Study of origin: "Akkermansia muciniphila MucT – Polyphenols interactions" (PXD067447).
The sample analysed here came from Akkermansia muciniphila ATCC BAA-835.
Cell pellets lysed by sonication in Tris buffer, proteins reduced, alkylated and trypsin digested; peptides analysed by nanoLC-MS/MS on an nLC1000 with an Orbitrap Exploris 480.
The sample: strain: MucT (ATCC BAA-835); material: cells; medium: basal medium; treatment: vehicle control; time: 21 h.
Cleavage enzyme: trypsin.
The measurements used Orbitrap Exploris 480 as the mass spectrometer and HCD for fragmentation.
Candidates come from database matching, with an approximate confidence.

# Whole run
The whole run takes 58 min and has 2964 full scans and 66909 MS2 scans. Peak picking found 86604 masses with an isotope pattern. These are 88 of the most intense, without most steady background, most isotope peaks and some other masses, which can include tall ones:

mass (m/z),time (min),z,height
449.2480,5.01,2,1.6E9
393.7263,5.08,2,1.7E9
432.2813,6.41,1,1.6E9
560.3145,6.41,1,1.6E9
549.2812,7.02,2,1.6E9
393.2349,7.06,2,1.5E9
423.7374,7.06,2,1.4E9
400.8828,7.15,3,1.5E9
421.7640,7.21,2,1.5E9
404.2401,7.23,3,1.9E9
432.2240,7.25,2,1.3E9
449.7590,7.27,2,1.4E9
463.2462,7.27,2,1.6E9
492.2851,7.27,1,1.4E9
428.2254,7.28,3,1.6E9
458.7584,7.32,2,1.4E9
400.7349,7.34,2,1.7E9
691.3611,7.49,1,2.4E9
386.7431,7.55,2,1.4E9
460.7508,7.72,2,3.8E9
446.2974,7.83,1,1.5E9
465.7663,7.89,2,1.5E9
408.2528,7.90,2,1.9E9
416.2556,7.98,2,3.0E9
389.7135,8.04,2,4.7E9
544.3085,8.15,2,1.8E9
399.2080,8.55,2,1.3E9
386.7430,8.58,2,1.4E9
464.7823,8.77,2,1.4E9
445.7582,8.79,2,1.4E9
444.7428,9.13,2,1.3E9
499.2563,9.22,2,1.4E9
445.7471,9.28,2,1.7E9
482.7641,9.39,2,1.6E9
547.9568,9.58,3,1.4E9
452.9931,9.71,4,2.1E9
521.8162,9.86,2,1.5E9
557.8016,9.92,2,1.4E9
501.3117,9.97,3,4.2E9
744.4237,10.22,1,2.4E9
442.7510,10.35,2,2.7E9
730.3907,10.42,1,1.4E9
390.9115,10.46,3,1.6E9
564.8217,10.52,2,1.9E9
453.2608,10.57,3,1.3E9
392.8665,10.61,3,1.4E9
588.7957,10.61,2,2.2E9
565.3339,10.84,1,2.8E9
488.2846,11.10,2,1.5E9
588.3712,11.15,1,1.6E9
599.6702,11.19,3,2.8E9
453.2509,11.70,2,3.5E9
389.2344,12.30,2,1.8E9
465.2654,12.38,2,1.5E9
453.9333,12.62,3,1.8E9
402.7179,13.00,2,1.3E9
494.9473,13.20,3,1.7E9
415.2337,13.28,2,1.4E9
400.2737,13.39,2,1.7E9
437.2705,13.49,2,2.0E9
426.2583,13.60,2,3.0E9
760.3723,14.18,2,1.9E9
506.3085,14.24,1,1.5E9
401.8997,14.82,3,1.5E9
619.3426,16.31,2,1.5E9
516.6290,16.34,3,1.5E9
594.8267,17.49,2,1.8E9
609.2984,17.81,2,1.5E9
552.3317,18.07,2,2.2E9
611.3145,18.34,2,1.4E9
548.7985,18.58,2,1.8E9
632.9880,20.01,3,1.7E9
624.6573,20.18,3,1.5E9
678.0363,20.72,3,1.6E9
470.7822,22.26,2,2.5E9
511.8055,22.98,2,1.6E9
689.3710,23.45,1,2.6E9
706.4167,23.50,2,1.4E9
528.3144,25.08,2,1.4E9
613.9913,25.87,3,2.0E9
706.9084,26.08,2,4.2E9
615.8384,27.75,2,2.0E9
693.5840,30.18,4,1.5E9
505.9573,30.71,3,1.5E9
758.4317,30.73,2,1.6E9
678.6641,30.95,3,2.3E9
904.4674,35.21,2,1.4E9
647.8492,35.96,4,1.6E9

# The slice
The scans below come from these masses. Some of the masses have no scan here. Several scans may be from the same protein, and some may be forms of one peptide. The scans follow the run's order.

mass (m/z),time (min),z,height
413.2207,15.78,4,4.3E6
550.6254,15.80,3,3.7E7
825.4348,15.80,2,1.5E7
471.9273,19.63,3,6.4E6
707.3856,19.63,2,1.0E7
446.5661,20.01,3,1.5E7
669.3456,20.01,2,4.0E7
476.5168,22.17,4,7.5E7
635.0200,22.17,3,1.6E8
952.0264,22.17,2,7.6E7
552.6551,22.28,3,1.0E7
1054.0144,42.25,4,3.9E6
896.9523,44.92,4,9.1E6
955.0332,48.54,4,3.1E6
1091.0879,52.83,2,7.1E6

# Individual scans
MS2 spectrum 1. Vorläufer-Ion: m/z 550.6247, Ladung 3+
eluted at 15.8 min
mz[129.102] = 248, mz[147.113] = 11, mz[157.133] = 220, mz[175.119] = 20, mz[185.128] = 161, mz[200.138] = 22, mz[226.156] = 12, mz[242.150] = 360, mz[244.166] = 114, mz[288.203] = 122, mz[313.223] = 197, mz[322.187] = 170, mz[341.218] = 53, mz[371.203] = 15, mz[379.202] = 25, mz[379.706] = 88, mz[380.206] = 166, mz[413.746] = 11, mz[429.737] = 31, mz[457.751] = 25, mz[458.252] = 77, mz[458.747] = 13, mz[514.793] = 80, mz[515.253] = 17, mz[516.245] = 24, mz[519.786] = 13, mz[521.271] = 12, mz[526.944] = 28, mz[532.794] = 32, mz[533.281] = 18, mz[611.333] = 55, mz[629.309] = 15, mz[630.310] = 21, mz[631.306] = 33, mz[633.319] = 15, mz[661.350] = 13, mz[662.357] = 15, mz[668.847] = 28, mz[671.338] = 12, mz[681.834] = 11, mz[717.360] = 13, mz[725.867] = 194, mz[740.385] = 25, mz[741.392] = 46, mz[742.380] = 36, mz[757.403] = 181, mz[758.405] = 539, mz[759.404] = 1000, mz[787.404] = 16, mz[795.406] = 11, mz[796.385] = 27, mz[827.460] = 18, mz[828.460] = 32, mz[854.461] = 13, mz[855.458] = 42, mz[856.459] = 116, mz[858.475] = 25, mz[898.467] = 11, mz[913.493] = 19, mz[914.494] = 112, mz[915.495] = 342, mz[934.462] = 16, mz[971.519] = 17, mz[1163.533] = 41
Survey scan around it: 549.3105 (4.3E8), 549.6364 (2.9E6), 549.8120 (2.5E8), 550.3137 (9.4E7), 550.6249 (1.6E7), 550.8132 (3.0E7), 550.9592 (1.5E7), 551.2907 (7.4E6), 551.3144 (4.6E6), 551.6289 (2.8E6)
Matched peaks:
mz,ion
725.867,y12^2
288.203,y2
611.333,y10^2
741.392,b7
668.847,y11^2
526.944,y13^3
796.385,y6
200.138,b2
175.119,y1
633.319,y5
371.203,b7^2
717.360,y12-NH3^2
681.834,b12^2
Proposed peptides: {"AKNDGRVIYTEDLR": "90%"}
From: DNA-directed RNA polymerase subunit beta' (rpoC, B2UQY1)
Further peaks fit a co-eluting peptide: ALGVPMREPK/2 at m/z 549.31, with y1 147.113, b2 185.128, b3 242.150, y2 244.166, b4 341.218, y6 757.403, y8 913.493

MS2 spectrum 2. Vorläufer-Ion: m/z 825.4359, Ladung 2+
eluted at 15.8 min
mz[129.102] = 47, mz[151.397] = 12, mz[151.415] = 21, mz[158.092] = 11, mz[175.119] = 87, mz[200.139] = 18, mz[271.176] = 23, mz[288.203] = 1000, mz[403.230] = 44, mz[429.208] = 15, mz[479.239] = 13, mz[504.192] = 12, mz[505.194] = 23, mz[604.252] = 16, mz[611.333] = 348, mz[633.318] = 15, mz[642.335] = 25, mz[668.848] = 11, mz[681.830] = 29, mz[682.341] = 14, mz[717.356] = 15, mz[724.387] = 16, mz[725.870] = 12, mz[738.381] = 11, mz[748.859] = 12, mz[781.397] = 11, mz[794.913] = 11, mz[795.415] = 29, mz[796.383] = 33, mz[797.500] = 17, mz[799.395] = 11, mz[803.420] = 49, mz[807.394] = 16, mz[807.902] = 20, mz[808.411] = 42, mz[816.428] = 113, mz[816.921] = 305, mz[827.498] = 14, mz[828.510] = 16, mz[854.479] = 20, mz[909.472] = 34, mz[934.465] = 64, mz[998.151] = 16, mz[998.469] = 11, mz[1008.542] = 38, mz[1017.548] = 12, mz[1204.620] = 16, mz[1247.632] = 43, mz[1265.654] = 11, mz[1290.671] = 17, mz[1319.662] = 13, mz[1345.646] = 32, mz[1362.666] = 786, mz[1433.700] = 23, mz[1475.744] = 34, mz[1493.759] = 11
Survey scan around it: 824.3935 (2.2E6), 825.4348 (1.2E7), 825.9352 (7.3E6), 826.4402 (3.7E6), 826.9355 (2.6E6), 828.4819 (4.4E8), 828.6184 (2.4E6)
The same neutral mass as scan 1, in a different charge state and at about the same time. The peaks in common include scan 1's b12^2, y1, y2, y5, y6, y10^2, y11^2 and y12^2.
Matched peaks:
mz,ion
288.203,y2
1362.666,b12
611.333,y10^2
816.921,precursor-NH3^2
816.428,precursor-H2O^2
175.119,y1
403.230,y3
1247.632,b11
1008.542,y8
909.472,y7
1475.744,b13
796.383,y6
1345.646,b12-NH3
681.830,b12^2
642.335,b6
1433.700,y12-NH3
271.176,y2-NH3
854.479,b8
200.139,b2
1204.620,y10-NH3
724.387,b7-NH3
717.356,y12-NH3^2
429.208,b4
633.318,y5
1319.662,y11-NH3
725.870,y12^2
1017.548,b9
781.397,y13-NH3^2
158.092,y1-NH3
668.848,y11^2
738.381,b13^2
Proposed peptides: {"AKNDGRVIYTEDLR": "99%"}
From: DNA-directed RNA polymerase subunit beta' (rpoC, B2UQY1)

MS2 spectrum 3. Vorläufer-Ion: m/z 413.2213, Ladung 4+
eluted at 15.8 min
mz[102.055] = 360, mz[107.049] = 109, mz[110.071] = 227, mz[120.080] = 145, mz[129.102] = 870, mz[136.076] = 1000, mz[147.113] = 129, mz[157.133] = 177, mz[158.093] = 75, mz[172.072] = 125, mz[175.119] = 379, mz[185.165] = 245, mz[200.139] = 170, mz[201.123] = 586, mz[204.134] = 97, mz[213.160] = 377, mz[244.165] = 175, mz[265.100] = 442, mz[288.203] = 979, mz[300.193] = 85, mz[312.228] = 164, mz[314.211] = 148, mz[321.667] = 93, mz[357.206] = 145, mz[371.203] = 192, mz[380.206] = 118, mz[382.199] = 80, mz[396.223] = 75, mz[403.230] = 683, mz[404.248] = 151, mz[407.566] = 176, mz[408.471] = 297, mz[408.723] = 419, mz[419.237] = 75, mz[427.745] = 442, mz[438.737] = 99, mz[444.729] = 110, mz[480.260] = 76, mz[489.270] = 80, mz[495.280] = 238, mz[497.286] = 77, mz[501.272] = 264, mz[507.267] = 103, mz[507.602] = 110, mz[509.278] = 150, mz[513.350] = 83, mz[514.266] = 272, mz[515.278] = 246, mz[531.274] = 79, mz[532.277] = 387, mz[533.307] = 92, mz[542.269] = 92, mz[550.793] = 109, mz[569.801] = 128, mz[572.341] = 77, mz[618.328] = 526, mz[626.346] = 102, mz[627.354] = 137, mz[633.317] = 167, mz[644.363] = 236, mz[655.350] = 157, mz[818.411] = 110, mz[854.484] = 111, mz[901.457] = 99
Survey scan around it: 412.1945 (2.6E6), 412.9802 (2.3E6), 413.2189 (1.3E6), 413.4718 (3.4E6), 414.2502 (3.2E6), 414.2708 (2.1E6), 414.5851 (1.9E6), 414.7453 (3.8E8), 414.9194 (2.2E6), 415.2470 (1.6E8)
The same neutral mass as scan 2, in a different charge state and at about the same time. Shared peaks include scan 2's b2, b8, y1, y2, y3 and y5.
Matched peaks:
mz,ion
136.076,Y immonium
288.203,y2
403.230,y3
427.745,b8^2
532.277,y4
175.119,y1
102.055,E immonium
514.266,y4-H2O
371.203,b7^2
200.139,b2
633.317,y5
509.278,b9^2
854.484,b8
550.793,b10-H2O^2
321.667,b6^2
419.237,b8-NH3^2
158.093,y1-NH3
Proposed peptides: {"AKNDGRVIYTEDLR": "99%"}
From: DNA-directed RNA polymerase subunit beta' (rpoC, B2UQY1)

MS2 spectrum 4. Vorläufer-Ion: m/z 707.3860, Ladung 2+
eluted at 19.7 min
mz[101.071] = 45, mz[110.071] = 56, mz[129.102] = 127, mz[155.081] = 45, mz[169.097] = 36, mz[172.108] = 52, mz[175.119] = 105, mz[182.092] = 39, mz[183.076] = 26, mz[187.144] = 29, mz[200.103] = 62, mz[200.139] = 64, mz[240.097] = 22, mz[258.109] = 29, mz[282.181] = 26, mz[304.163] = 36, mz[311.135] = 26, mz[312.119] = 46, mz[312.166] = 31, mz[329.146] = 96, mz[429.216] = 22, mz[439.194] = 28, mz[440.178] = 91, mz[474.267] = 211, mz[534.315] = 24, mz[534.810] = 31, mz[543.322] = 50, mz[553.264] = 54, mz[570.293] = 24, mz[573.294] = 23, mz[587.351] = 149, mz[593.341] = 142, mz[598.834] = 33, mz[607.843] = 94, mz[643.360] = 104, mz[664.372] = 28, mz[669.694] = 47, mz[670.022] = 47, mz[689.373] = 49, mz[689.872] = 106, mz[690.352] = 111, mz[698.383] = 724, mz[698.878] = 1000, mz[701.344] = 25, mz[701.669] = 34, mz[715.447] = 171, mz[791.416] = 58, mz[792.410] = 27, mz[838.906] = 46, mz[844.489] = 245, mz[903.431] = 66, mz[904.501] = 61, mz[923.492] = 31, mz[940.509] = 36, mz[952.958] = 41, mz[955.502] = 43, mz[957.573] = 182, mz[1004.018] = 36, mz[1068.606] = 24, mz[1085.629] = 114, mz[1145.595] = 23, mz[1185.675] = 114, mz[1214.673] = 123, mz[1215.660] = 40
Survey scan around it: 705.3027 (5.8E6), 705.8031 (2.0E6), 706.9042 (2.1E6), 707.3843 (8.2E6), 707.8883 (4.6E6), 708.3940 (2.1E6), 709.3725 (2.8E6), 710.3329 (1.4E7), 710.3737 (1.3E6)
Matched peaks:
mz,ion
698.878,precursor-NH3^2
698.383,precursor-H2O^2
844.489,y7
474.267,y4
957.573,y8
715.447,y6
587.351,y5
1214.673,y10
1085.629,y9
175.119,y1
643.360,y11^2
329.146,b3
607.843,y10^2
440.178,b4-NH3
200.103,b2
553.264,b5-NH3
172.108,a2
543.322,y9^2
312.119,b3-NH3
101.071,a1
182.092,b2-H2O
940.509,b8
304.163,y2
598.834,y10-H2O^2
534.810,y9-NH3^2
923.492,b8-NH3
258.109,EQ internal
439.194,b4-H2O
183.076,b2-NH3
311.135,b3-H2O
534.315,y9-H2O^2
570.293,b5
1068.606,y9-NH3
240.097,EQ-H2O internal
Proposed peptides: {"QAEQLEKIGIER": "99%"}
From: DNA-directed RNA polymerase subunit beta' (rpoC, B2UQY1)

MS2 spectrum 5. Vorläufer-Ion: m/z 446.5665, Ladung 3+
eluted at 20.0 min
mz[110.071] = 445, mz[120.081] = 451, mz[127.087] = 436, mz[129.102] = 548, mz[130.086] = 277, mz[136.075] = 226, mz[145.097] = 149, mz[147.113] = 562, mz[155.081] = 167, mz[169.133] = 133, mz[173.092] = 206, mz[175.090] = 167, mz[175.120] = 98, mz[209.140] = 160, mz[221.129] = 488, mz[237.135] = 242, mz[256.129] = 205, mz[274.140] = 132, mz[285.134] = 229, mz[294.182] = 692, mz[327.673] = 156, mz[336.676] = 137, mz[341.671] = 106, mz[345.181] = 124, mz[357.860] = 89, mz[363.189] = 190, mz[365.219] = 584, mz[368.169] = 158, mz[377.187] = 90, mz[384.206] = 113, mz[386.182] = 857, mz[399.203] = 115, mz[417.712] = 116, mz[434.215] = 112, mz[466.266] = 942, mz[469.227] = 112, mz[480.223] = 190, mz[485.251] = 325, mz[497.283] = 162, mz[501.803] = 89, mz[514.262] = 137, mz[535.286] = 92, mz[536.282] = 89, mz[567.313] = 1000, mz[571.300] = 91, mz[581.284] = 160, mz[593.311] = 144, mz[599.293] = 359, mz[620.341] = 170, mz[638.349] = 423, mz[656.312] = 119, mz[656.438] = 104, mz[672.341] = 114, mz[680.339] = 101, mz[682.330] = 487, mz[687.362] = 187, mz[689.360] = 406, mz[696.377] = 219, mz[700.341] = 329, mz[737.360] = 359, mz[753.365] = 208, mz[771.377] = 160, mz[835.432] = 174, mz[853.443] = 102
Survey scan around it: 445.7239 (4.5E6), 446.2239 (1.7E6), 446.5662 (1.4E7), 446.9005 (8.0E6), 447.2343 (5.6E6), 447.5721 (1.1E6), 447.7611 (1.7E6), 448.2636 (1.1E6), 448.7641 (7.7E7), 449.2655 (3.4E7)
Matched peaks:
mz,ion
567.313,y5
466.266,y4
386.182,b3
294.182,y2
365.219,y3
147.113,y1
129.102,y1-H2O
221.129,a2
682.330,b7-H2O
120.081,F immonium
110.071,H immonium
638.349,y6
599.293,b6
700.341,b7
485.251,b4
130.086,y1-NH3
237.135,HV internal
285.134,FH internal
753.365,b8-H2O
173.092,TA internal
256.129,TAT-H2O internal
835.432,y9-H2O
620.341,y6-H2O
155.081,TA-H2O internal
771.377,b8
581.284,b6-H2O
209.140,HV-CO internal
368.169,b3-H2O
145.097,TA-CO internal
274.140,TAT internal
384.206,FHV internal
341.671,b7-H2O^2
853.443,y9
571.300,a6
377.187,b8-H2O^2
536.282,y11-H2O^2
Proposed peptides: {"TFHVGGTATTAFK": "99%"}
From: DNA-directed RNA polymerase subunit beta' (rpoC, B2UQY1)

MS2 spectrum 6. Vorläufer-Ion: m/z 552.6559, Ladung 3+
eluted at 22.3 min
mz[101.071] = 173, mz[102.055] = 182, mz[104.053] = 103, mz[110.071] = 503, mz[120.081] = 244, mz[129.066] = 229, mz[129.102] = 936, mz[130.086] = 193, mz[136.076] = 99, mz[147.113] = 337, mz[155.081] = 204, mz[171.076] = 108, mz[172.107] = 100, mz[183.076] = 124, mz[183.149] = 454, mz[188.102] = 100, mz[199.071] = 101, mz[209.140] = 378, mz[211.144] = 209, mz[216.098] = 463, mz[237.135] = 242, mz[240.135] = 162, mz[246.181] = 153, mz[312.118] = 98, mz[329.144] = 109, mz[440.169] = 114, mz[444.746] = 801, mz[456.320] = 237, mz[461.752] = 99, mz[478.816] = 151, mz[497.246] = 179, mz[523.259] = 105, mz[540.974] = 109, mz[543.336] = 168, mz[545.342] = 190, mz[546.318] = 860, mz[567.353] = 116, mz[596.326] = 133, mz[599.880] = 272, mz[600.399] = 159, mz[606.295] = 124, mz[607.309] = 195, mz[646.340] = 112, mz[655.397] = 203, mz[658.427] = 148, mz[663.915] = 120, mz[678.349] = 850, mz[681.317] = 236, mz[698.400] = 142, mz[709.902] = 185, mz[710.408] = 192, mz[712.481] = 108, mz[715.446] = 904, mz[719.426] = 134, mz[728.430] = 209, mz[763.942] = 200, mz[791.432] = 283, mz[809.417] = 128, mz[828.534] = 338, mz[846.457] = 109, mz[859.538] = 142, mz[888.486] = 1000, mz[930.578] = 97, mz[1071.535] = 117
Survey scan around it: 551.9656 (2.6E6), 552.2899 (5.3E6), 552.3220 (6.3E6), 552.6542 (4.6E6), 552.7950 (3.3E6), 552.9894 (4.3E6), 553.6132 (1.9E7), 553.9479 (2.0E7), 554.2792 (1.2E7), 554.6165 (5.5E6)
Matched peaks:
mz,ion
129.102,y1-H2O
715.446,y6
546.318,precursor-H2O^3
828.534,y7
147.113,y1
599.880,y10^2
681.317,b6-H2O
728.430,y12^2
655.397,y11-NH3^2
763.942,y13^2
130.086,y1-NH3
545.342,y4
102.055,E immonium
101.071,a1
543.336,y9^2
478.816,y8^2
658.427,y5
719.426,y12-H2O^2
809.417,b7-H2O
183.076,b2-NH3
663.915,y11^2
440.169,b4-NH3
329.144,b3
172.107,a2
461.752,b8-H2O^2
312.118,b3-NH3
Proposed peptides: {"QAEQLEKIGIERLK picked at isotope +1": "99%"}
From: DNA-directed RNA polymerase subunit beta' (rpoC, B2UQY1)

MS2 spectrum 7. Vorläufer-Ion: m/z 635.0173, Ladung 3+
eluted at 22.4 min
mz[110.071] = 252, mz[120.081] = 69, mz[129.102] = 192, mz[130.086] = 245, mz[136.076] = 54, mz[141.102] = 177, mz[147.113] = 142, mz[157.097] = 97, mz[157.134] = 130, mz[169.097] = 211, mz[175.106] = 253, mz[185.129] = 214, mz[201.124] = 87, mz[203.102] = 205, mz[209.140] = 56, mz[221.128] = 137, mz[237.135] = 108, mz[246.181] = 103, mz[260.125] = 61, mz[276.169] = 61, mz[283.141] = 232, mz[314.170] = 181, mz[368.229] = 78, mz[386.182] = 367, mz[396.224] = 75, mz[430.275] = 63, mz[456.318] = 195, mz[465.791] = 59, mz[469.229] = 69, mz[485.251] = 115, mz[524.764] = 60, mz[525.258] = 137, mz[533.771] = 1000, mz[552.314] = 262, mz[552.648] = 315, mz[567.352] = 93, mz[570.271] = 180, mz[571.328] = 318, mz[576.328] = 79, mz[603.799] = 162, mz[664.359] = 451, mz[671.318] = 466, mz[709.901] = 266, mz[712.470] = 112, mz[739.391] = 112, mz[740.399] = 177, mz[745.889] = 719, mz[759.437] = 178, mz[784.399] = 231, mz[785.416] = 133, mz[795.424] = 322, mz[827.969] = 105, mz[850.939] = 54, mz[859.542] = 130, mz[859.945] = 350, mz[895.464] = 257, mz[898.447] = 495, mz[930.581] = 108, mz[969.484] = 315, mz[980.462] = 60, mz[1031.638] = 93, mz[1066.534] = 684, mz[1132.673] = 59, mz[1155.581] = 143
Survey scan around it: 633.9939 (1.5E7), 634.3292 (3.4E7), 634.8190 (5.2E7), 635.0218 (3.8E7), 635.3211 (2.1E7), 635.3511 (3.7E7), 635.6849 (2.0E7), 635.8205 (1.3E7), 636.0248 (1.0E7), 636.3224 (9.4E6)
Relative to scan 5, the neutral mass is about 565.35 Da heavier. Shared peaks include scan 5's b3, b4 and y1. Shifted by that mass: that scan's y2 to 859.542 (y7 here), y3 to 930.581 (y8 here), y5 to 1132.673 (y10 here).
Matched peaks:
mz,ion
386.182,b3
552.648,y16^3 M+1
709.901,y14^2
552.314,y16^3
110.071,H immonium
130.086,y1-NH3
456.318,y4
129.102,y1-H2O
759.437,y15^2
147.113,y1
221.128,a2
859.542,y7
485.251,b4
712.470,y6
930.581,y8
827.969,y16^2
246.181,y2
567.352,y5-NH3
120.081,F immonium
430.275,y7^2
465.791,y8^2
1132.673,y10
Proposed peptides: {"TFHVGGTATTAFKQPIVK": "99%"}
From: DNA-directed RNA polymerase subunit beta' (rpoC, B2UQY1)
Further peaks fit a co-eluting peptide: TTPANLTYMTR/2 at m/z 634.82, with b2 203.102, y2 276.169, y4 570.271, y5 671.318, y6 784.399, y7 898.447, y8 969.484, y9 1066.534

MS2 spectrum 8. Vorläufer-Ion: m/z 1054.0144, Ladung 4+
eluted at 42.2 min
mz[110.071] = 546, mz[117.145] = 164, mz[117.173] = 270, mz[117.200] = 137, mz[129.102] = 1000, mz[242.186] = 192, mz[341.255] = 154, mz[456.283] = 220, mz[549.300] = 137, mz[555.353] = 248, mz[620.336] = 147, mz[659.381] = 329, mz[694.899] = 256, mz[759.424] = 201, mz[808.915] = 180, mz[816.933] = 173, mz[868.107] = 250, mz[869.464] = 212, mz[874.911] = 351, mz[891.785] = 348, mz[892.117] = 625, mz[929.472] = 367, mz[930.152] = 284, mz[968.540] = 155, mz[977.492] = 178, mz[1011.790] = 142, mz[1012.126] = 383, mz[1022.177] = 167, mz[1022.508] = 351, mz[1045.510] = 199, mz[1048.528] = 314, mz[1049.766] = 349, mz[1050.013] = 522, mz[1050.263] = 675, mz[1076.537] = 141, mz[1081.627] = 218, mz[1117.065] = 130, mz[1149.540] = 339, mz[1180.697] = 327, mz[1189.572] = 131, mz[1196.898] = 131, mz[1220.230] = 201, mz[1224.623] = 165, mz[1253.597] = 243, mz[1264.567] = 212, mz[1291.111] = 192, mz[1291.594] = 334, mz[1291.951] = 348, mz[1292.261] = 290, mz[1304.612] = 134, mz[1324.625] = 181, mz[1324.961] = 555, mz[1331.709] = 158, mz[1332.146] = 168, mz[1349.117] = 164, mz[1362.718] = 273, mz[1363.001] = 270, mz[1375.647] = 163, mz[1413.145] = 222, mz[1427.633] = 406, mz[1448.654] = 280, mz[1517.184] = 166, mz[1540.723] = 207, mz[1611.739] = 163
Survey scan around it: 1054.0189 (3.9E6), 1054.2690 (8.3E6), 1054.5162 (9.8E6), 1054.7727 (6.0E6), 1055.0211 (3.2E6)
Matched peaks:
mz,ion
1050.263,precursor-NH3^4 M+2
892.117,b26^3 M+1
1324.961,y38^3 M+1
110.071,H immonium
1050.013,precursor-NH3^4 M+1
1427.633,y13
1012.126,y29^3 M+1
929.472,b27^3
1022.508,y19-H2O^2
874.911,y16^2
1049.766,precursor-NH3^4
891.785,b26^3
1149.540,y11
1291.594,y37^3
659.381,b12^2
1180.697,b11
1448.654,y28^2
694.899,b13^2
868.107,b25^3
555.353,b5
1413.145,y27^2
456.283,b4
1081.627,b10
869.464,b8
1264.567,y12
1540.723,y14
759.424,b14^2
1220.230,y35^3
242.186,b2
1291.111,y25^2
1324.625,y38^3
977.492,y9
816.933,b15^2
1022.177,b29^3
1517.184,y29^2
1224.623,b24-NH3^2
1611.739,y15
968.540,b9
341.255,b3
620.336,y6
1011.790,y29^3
549.300,y5
Proposed peptides: {"KLVDVAQDVIVHAEDCGTSNGITVHAIYDGDEEVASLSSR": "99%"}
From: DNA-directed RNA polymerase subunit beta' (rpoC, B2UQY1)

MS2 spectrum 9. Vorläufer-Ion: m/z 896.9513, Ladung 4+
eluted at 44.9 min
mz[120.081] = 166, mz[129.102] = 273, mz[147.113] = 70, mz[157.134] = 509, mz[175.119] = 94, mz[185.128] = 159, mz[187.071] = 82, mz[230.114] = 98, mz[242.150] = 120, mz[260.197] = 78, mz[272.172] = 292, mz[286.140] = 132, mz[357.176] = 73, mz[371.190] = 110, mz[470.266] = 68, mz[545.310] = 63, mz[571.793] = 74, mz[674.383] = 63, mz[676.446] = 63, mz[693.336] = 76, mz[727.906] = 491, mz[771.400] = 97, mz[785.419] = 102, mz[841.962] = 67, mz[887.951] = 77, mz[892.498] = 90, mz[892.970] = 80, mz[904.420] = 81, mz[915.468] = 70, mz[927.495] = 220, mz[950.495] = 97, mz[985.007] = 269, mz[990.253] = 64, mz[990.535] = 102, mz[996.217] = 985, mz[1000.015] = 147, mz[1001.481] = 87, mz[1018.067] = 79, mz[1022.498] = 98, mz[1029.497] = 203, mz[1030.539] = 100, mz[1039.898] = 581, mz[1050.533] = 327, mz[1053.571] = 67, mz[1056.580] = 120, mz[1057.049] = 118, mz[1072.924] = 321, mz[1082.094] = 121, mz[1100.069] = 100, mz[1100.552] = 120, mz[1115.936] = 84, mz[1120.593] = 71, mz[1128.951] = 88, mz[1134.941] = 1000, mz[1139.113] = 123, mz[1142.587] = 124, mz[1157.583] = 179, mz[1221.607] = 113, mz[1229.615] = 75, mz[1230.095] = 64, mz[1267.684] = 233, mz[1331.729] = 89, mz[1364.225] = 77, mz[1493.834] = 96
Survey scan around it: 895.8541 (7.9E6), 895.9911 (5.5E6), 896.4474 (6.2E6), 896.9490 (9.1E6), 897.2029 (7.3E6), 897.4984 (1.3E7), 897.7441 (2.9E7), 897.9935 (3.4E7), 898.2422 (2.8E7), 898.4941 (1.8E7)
Matched peaks:
mz,ion
129.102,y1-H2O
1000.015,y17^2
1056.580,y18^2
1100.552,b10
950.495,y16^2
1001.481,b9
904.420,b8
892.970,y15^2
147.113,y1
Proposed peptides: {"TSCERIVDPVSGEVIVDINDLINEKQAEQLEK picked at isotope +1": "80%", "another sequence or form": "20%"}
From: DNA-directed RNA polymerase subunit beta' (rpoC, B2UQY1), if the peptide is right

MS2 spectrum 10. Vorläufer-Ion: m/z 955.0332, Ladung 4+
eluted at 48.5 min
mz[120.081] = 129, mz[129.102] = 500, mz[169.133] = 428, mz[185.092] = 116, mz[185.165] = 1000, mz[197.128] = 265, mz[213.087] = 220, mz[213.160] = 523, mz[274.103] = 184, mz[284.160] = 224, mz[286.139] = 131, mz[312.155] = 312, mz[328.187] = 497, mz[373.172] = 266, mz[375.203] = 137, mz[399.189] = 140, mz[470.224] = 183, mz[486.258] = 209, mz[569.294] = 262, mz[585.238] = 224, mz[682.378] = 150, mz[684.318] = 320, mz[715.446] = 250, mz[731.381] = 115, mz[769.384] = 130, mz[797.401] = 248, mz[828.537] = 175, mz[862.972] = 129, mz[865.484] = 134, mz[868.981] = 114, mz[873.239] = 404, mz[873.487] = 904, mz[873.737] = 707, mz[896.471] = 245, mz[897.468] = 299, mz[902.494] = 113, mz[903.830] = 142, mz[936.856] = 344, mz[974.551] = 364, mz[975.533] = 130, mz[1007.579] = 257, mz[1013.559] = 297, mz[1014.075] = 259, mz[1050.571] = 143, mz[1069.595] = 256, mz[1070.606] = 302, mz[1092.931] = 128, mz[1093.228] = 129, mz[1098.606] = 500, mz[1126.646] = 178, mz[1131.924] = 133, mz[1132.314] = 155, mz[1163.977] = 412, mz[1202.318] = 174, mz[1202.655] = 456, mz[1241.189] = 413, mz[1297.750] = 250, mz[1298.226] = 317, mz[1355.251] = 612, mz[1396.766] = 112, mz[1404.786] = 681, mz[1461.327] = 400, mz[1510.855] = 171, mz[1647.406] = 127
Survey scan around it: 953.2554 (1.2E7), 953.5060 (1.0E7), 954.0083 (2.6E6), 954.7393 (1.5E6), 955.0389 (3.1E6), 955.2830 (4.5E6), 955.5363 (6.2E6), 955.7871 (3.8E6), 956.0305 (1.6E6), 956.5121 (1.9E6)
Matched peaks:
mz,ion
185.165,a2
873.487,y31^4 M+1
873.737,y31^4 M+2
1404.786,y24^2
1355.251,y23^2
213.160,b2
129.102,y1-H2O
1098.606,y29^3
328.187,b3
1202.655,y32^3 M+1
169.133,PV-CO internal
1241.189,y21^2
1163.977,y31^3
873.239,y31^4
1461.327,y25^2
974.551,y25^3
936.856,y24^3
312.155,VDP internal
1013.559,y17^2
373.172,VSGE internal
197.128,PV internal
569.294,PVSGEV internal
1007.579,y26^3
1069.595,y28^3
715.446,y6
797.401,b8
896.471,b9
284.160,PVS internal
213.087,DP internal
274.103,SGE internal
470.224,PVSGE internal
1126.646,y19^2
828.537,y7
1202.318,y32^3
1510.855,y26^2
903.830,y23^3
399.189,DPVS internal
865.484,y22^3
286.139,GEV internal
1647.406,y29^2
185.092,DP-CO internal
Proposed peptides: {"IVDPVSGEVIVDINDLINEKQAEQLEKIGIERLK": "90%"}
From: DNA-directed RNA polymerase subunit beta' (rpoC, B2UQY1)

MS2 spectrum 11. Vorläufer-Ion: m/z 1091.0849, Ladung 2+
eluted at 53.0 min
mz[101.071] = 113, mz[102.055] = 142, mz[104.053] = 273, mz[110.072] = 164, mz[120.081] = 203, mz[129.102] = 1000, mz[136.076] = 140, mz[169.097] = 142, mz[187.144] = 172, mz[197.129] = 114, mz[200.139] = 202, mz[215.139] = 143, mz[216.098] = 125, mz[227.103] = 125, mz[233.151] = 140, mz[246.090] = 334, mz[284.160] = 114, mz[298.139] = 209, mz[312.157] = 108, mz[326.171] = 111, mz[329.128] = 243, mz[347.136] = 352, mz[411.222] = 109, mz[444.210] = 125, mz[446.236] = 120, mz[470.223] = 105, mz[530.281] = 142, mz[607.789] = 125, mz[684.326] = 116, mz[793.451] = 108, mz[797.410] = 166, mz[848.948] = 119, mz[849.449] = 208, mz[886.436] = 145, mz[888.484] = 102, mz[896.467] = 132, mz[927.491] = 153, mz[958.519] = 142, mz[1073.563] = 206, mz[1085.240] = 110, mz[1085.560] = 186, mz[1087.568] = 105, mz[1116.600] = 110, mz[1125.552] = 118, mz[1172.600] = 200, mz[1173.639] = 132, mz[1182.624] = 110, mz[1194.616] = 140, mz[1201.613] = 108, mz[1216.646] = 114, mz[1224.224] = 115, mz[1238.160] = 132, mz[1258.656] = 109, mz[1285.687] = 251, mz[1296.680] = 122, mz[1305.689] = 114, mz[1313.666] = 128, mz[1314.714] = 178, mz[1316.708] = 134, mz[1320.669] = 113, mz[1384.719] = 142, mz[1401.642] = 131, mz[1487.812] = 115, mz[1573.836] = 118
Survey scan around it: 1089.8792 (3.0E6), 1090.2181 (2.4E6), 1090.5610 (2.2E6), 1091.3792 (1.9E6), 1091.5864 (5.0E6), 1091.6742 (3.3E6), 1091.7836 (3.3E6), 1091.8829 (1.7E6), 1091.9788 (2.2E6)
Matched peaks:
mz,ion
129.102,y1-H2O
1285.687,y11
1073.563,y9
1172.600,y10
797.410,b8
927.491,y17^2
102.055,E immonium
958.519,y8
896.467,b9
Proposed peptides: {"IVDPVSGEVIVDINDLINEK": "90%"}
From: DNA-directed RNA polymerase subunit beta' (rpoC, B2UQY1)

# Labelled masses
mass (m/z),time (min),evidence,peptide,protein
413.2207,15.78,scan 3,AKNDGRVIYTEDLR,rpoC
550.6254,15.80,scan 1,AKNDGRVIYTEDLR,rpoC
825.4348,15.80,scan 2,AKNDGRVIYTEDLR,rpoC
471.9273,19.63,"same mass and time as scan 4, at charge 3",QAEQLEKIGIER,rpoC
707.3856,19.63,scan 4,QAEQLEKIGIER,rpoC
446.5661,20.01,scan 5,TFHVGGTATTAFK,rpoC
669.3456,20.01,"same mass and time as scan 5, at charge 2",TFHVGGTATTAFK,rpoC
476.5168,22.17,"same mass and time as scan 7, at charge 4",TFHVGGTATTAFKQPIVK,rpoC
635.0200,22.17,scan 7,TFHVGGTATTAFKQPIVK,rpoC
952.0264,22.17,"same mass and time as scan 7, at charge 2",TFHVGGTATTAFKQPIVK,rpoC
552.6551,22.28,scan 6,QAEQLEKIGIERLK picked at isotope +1,rpoC
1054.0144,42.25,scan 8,KLVDVAQDVIVHAEDCGTSNGITVHAIYDGDEEVASLSSR,rpoC
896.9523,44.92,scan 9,TSCERIVDPVSGEVIVDINDLINEKQAEQLEK picked at isotope +1 (uncertain),"rpoC, if the peptide is right"
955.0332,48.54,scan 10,IVDPVSGEVIVDINDLINEKQAEQLEKIGIERLK,rpoC
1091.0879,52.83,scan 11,IVDPVSGEVIVDINDLINEK,rpoC

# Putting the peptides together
- Scans 1, 2, 3, 4, 5, 6, 7, 8, 10 and 11: 8 peptides of DNA-directed RNA polymerase subunit beta' (rpoC, B2UQY1). These scans cover residues 801-840, 850-883 and 936-967 of its 1398 residues. Scan 9 may belong here too.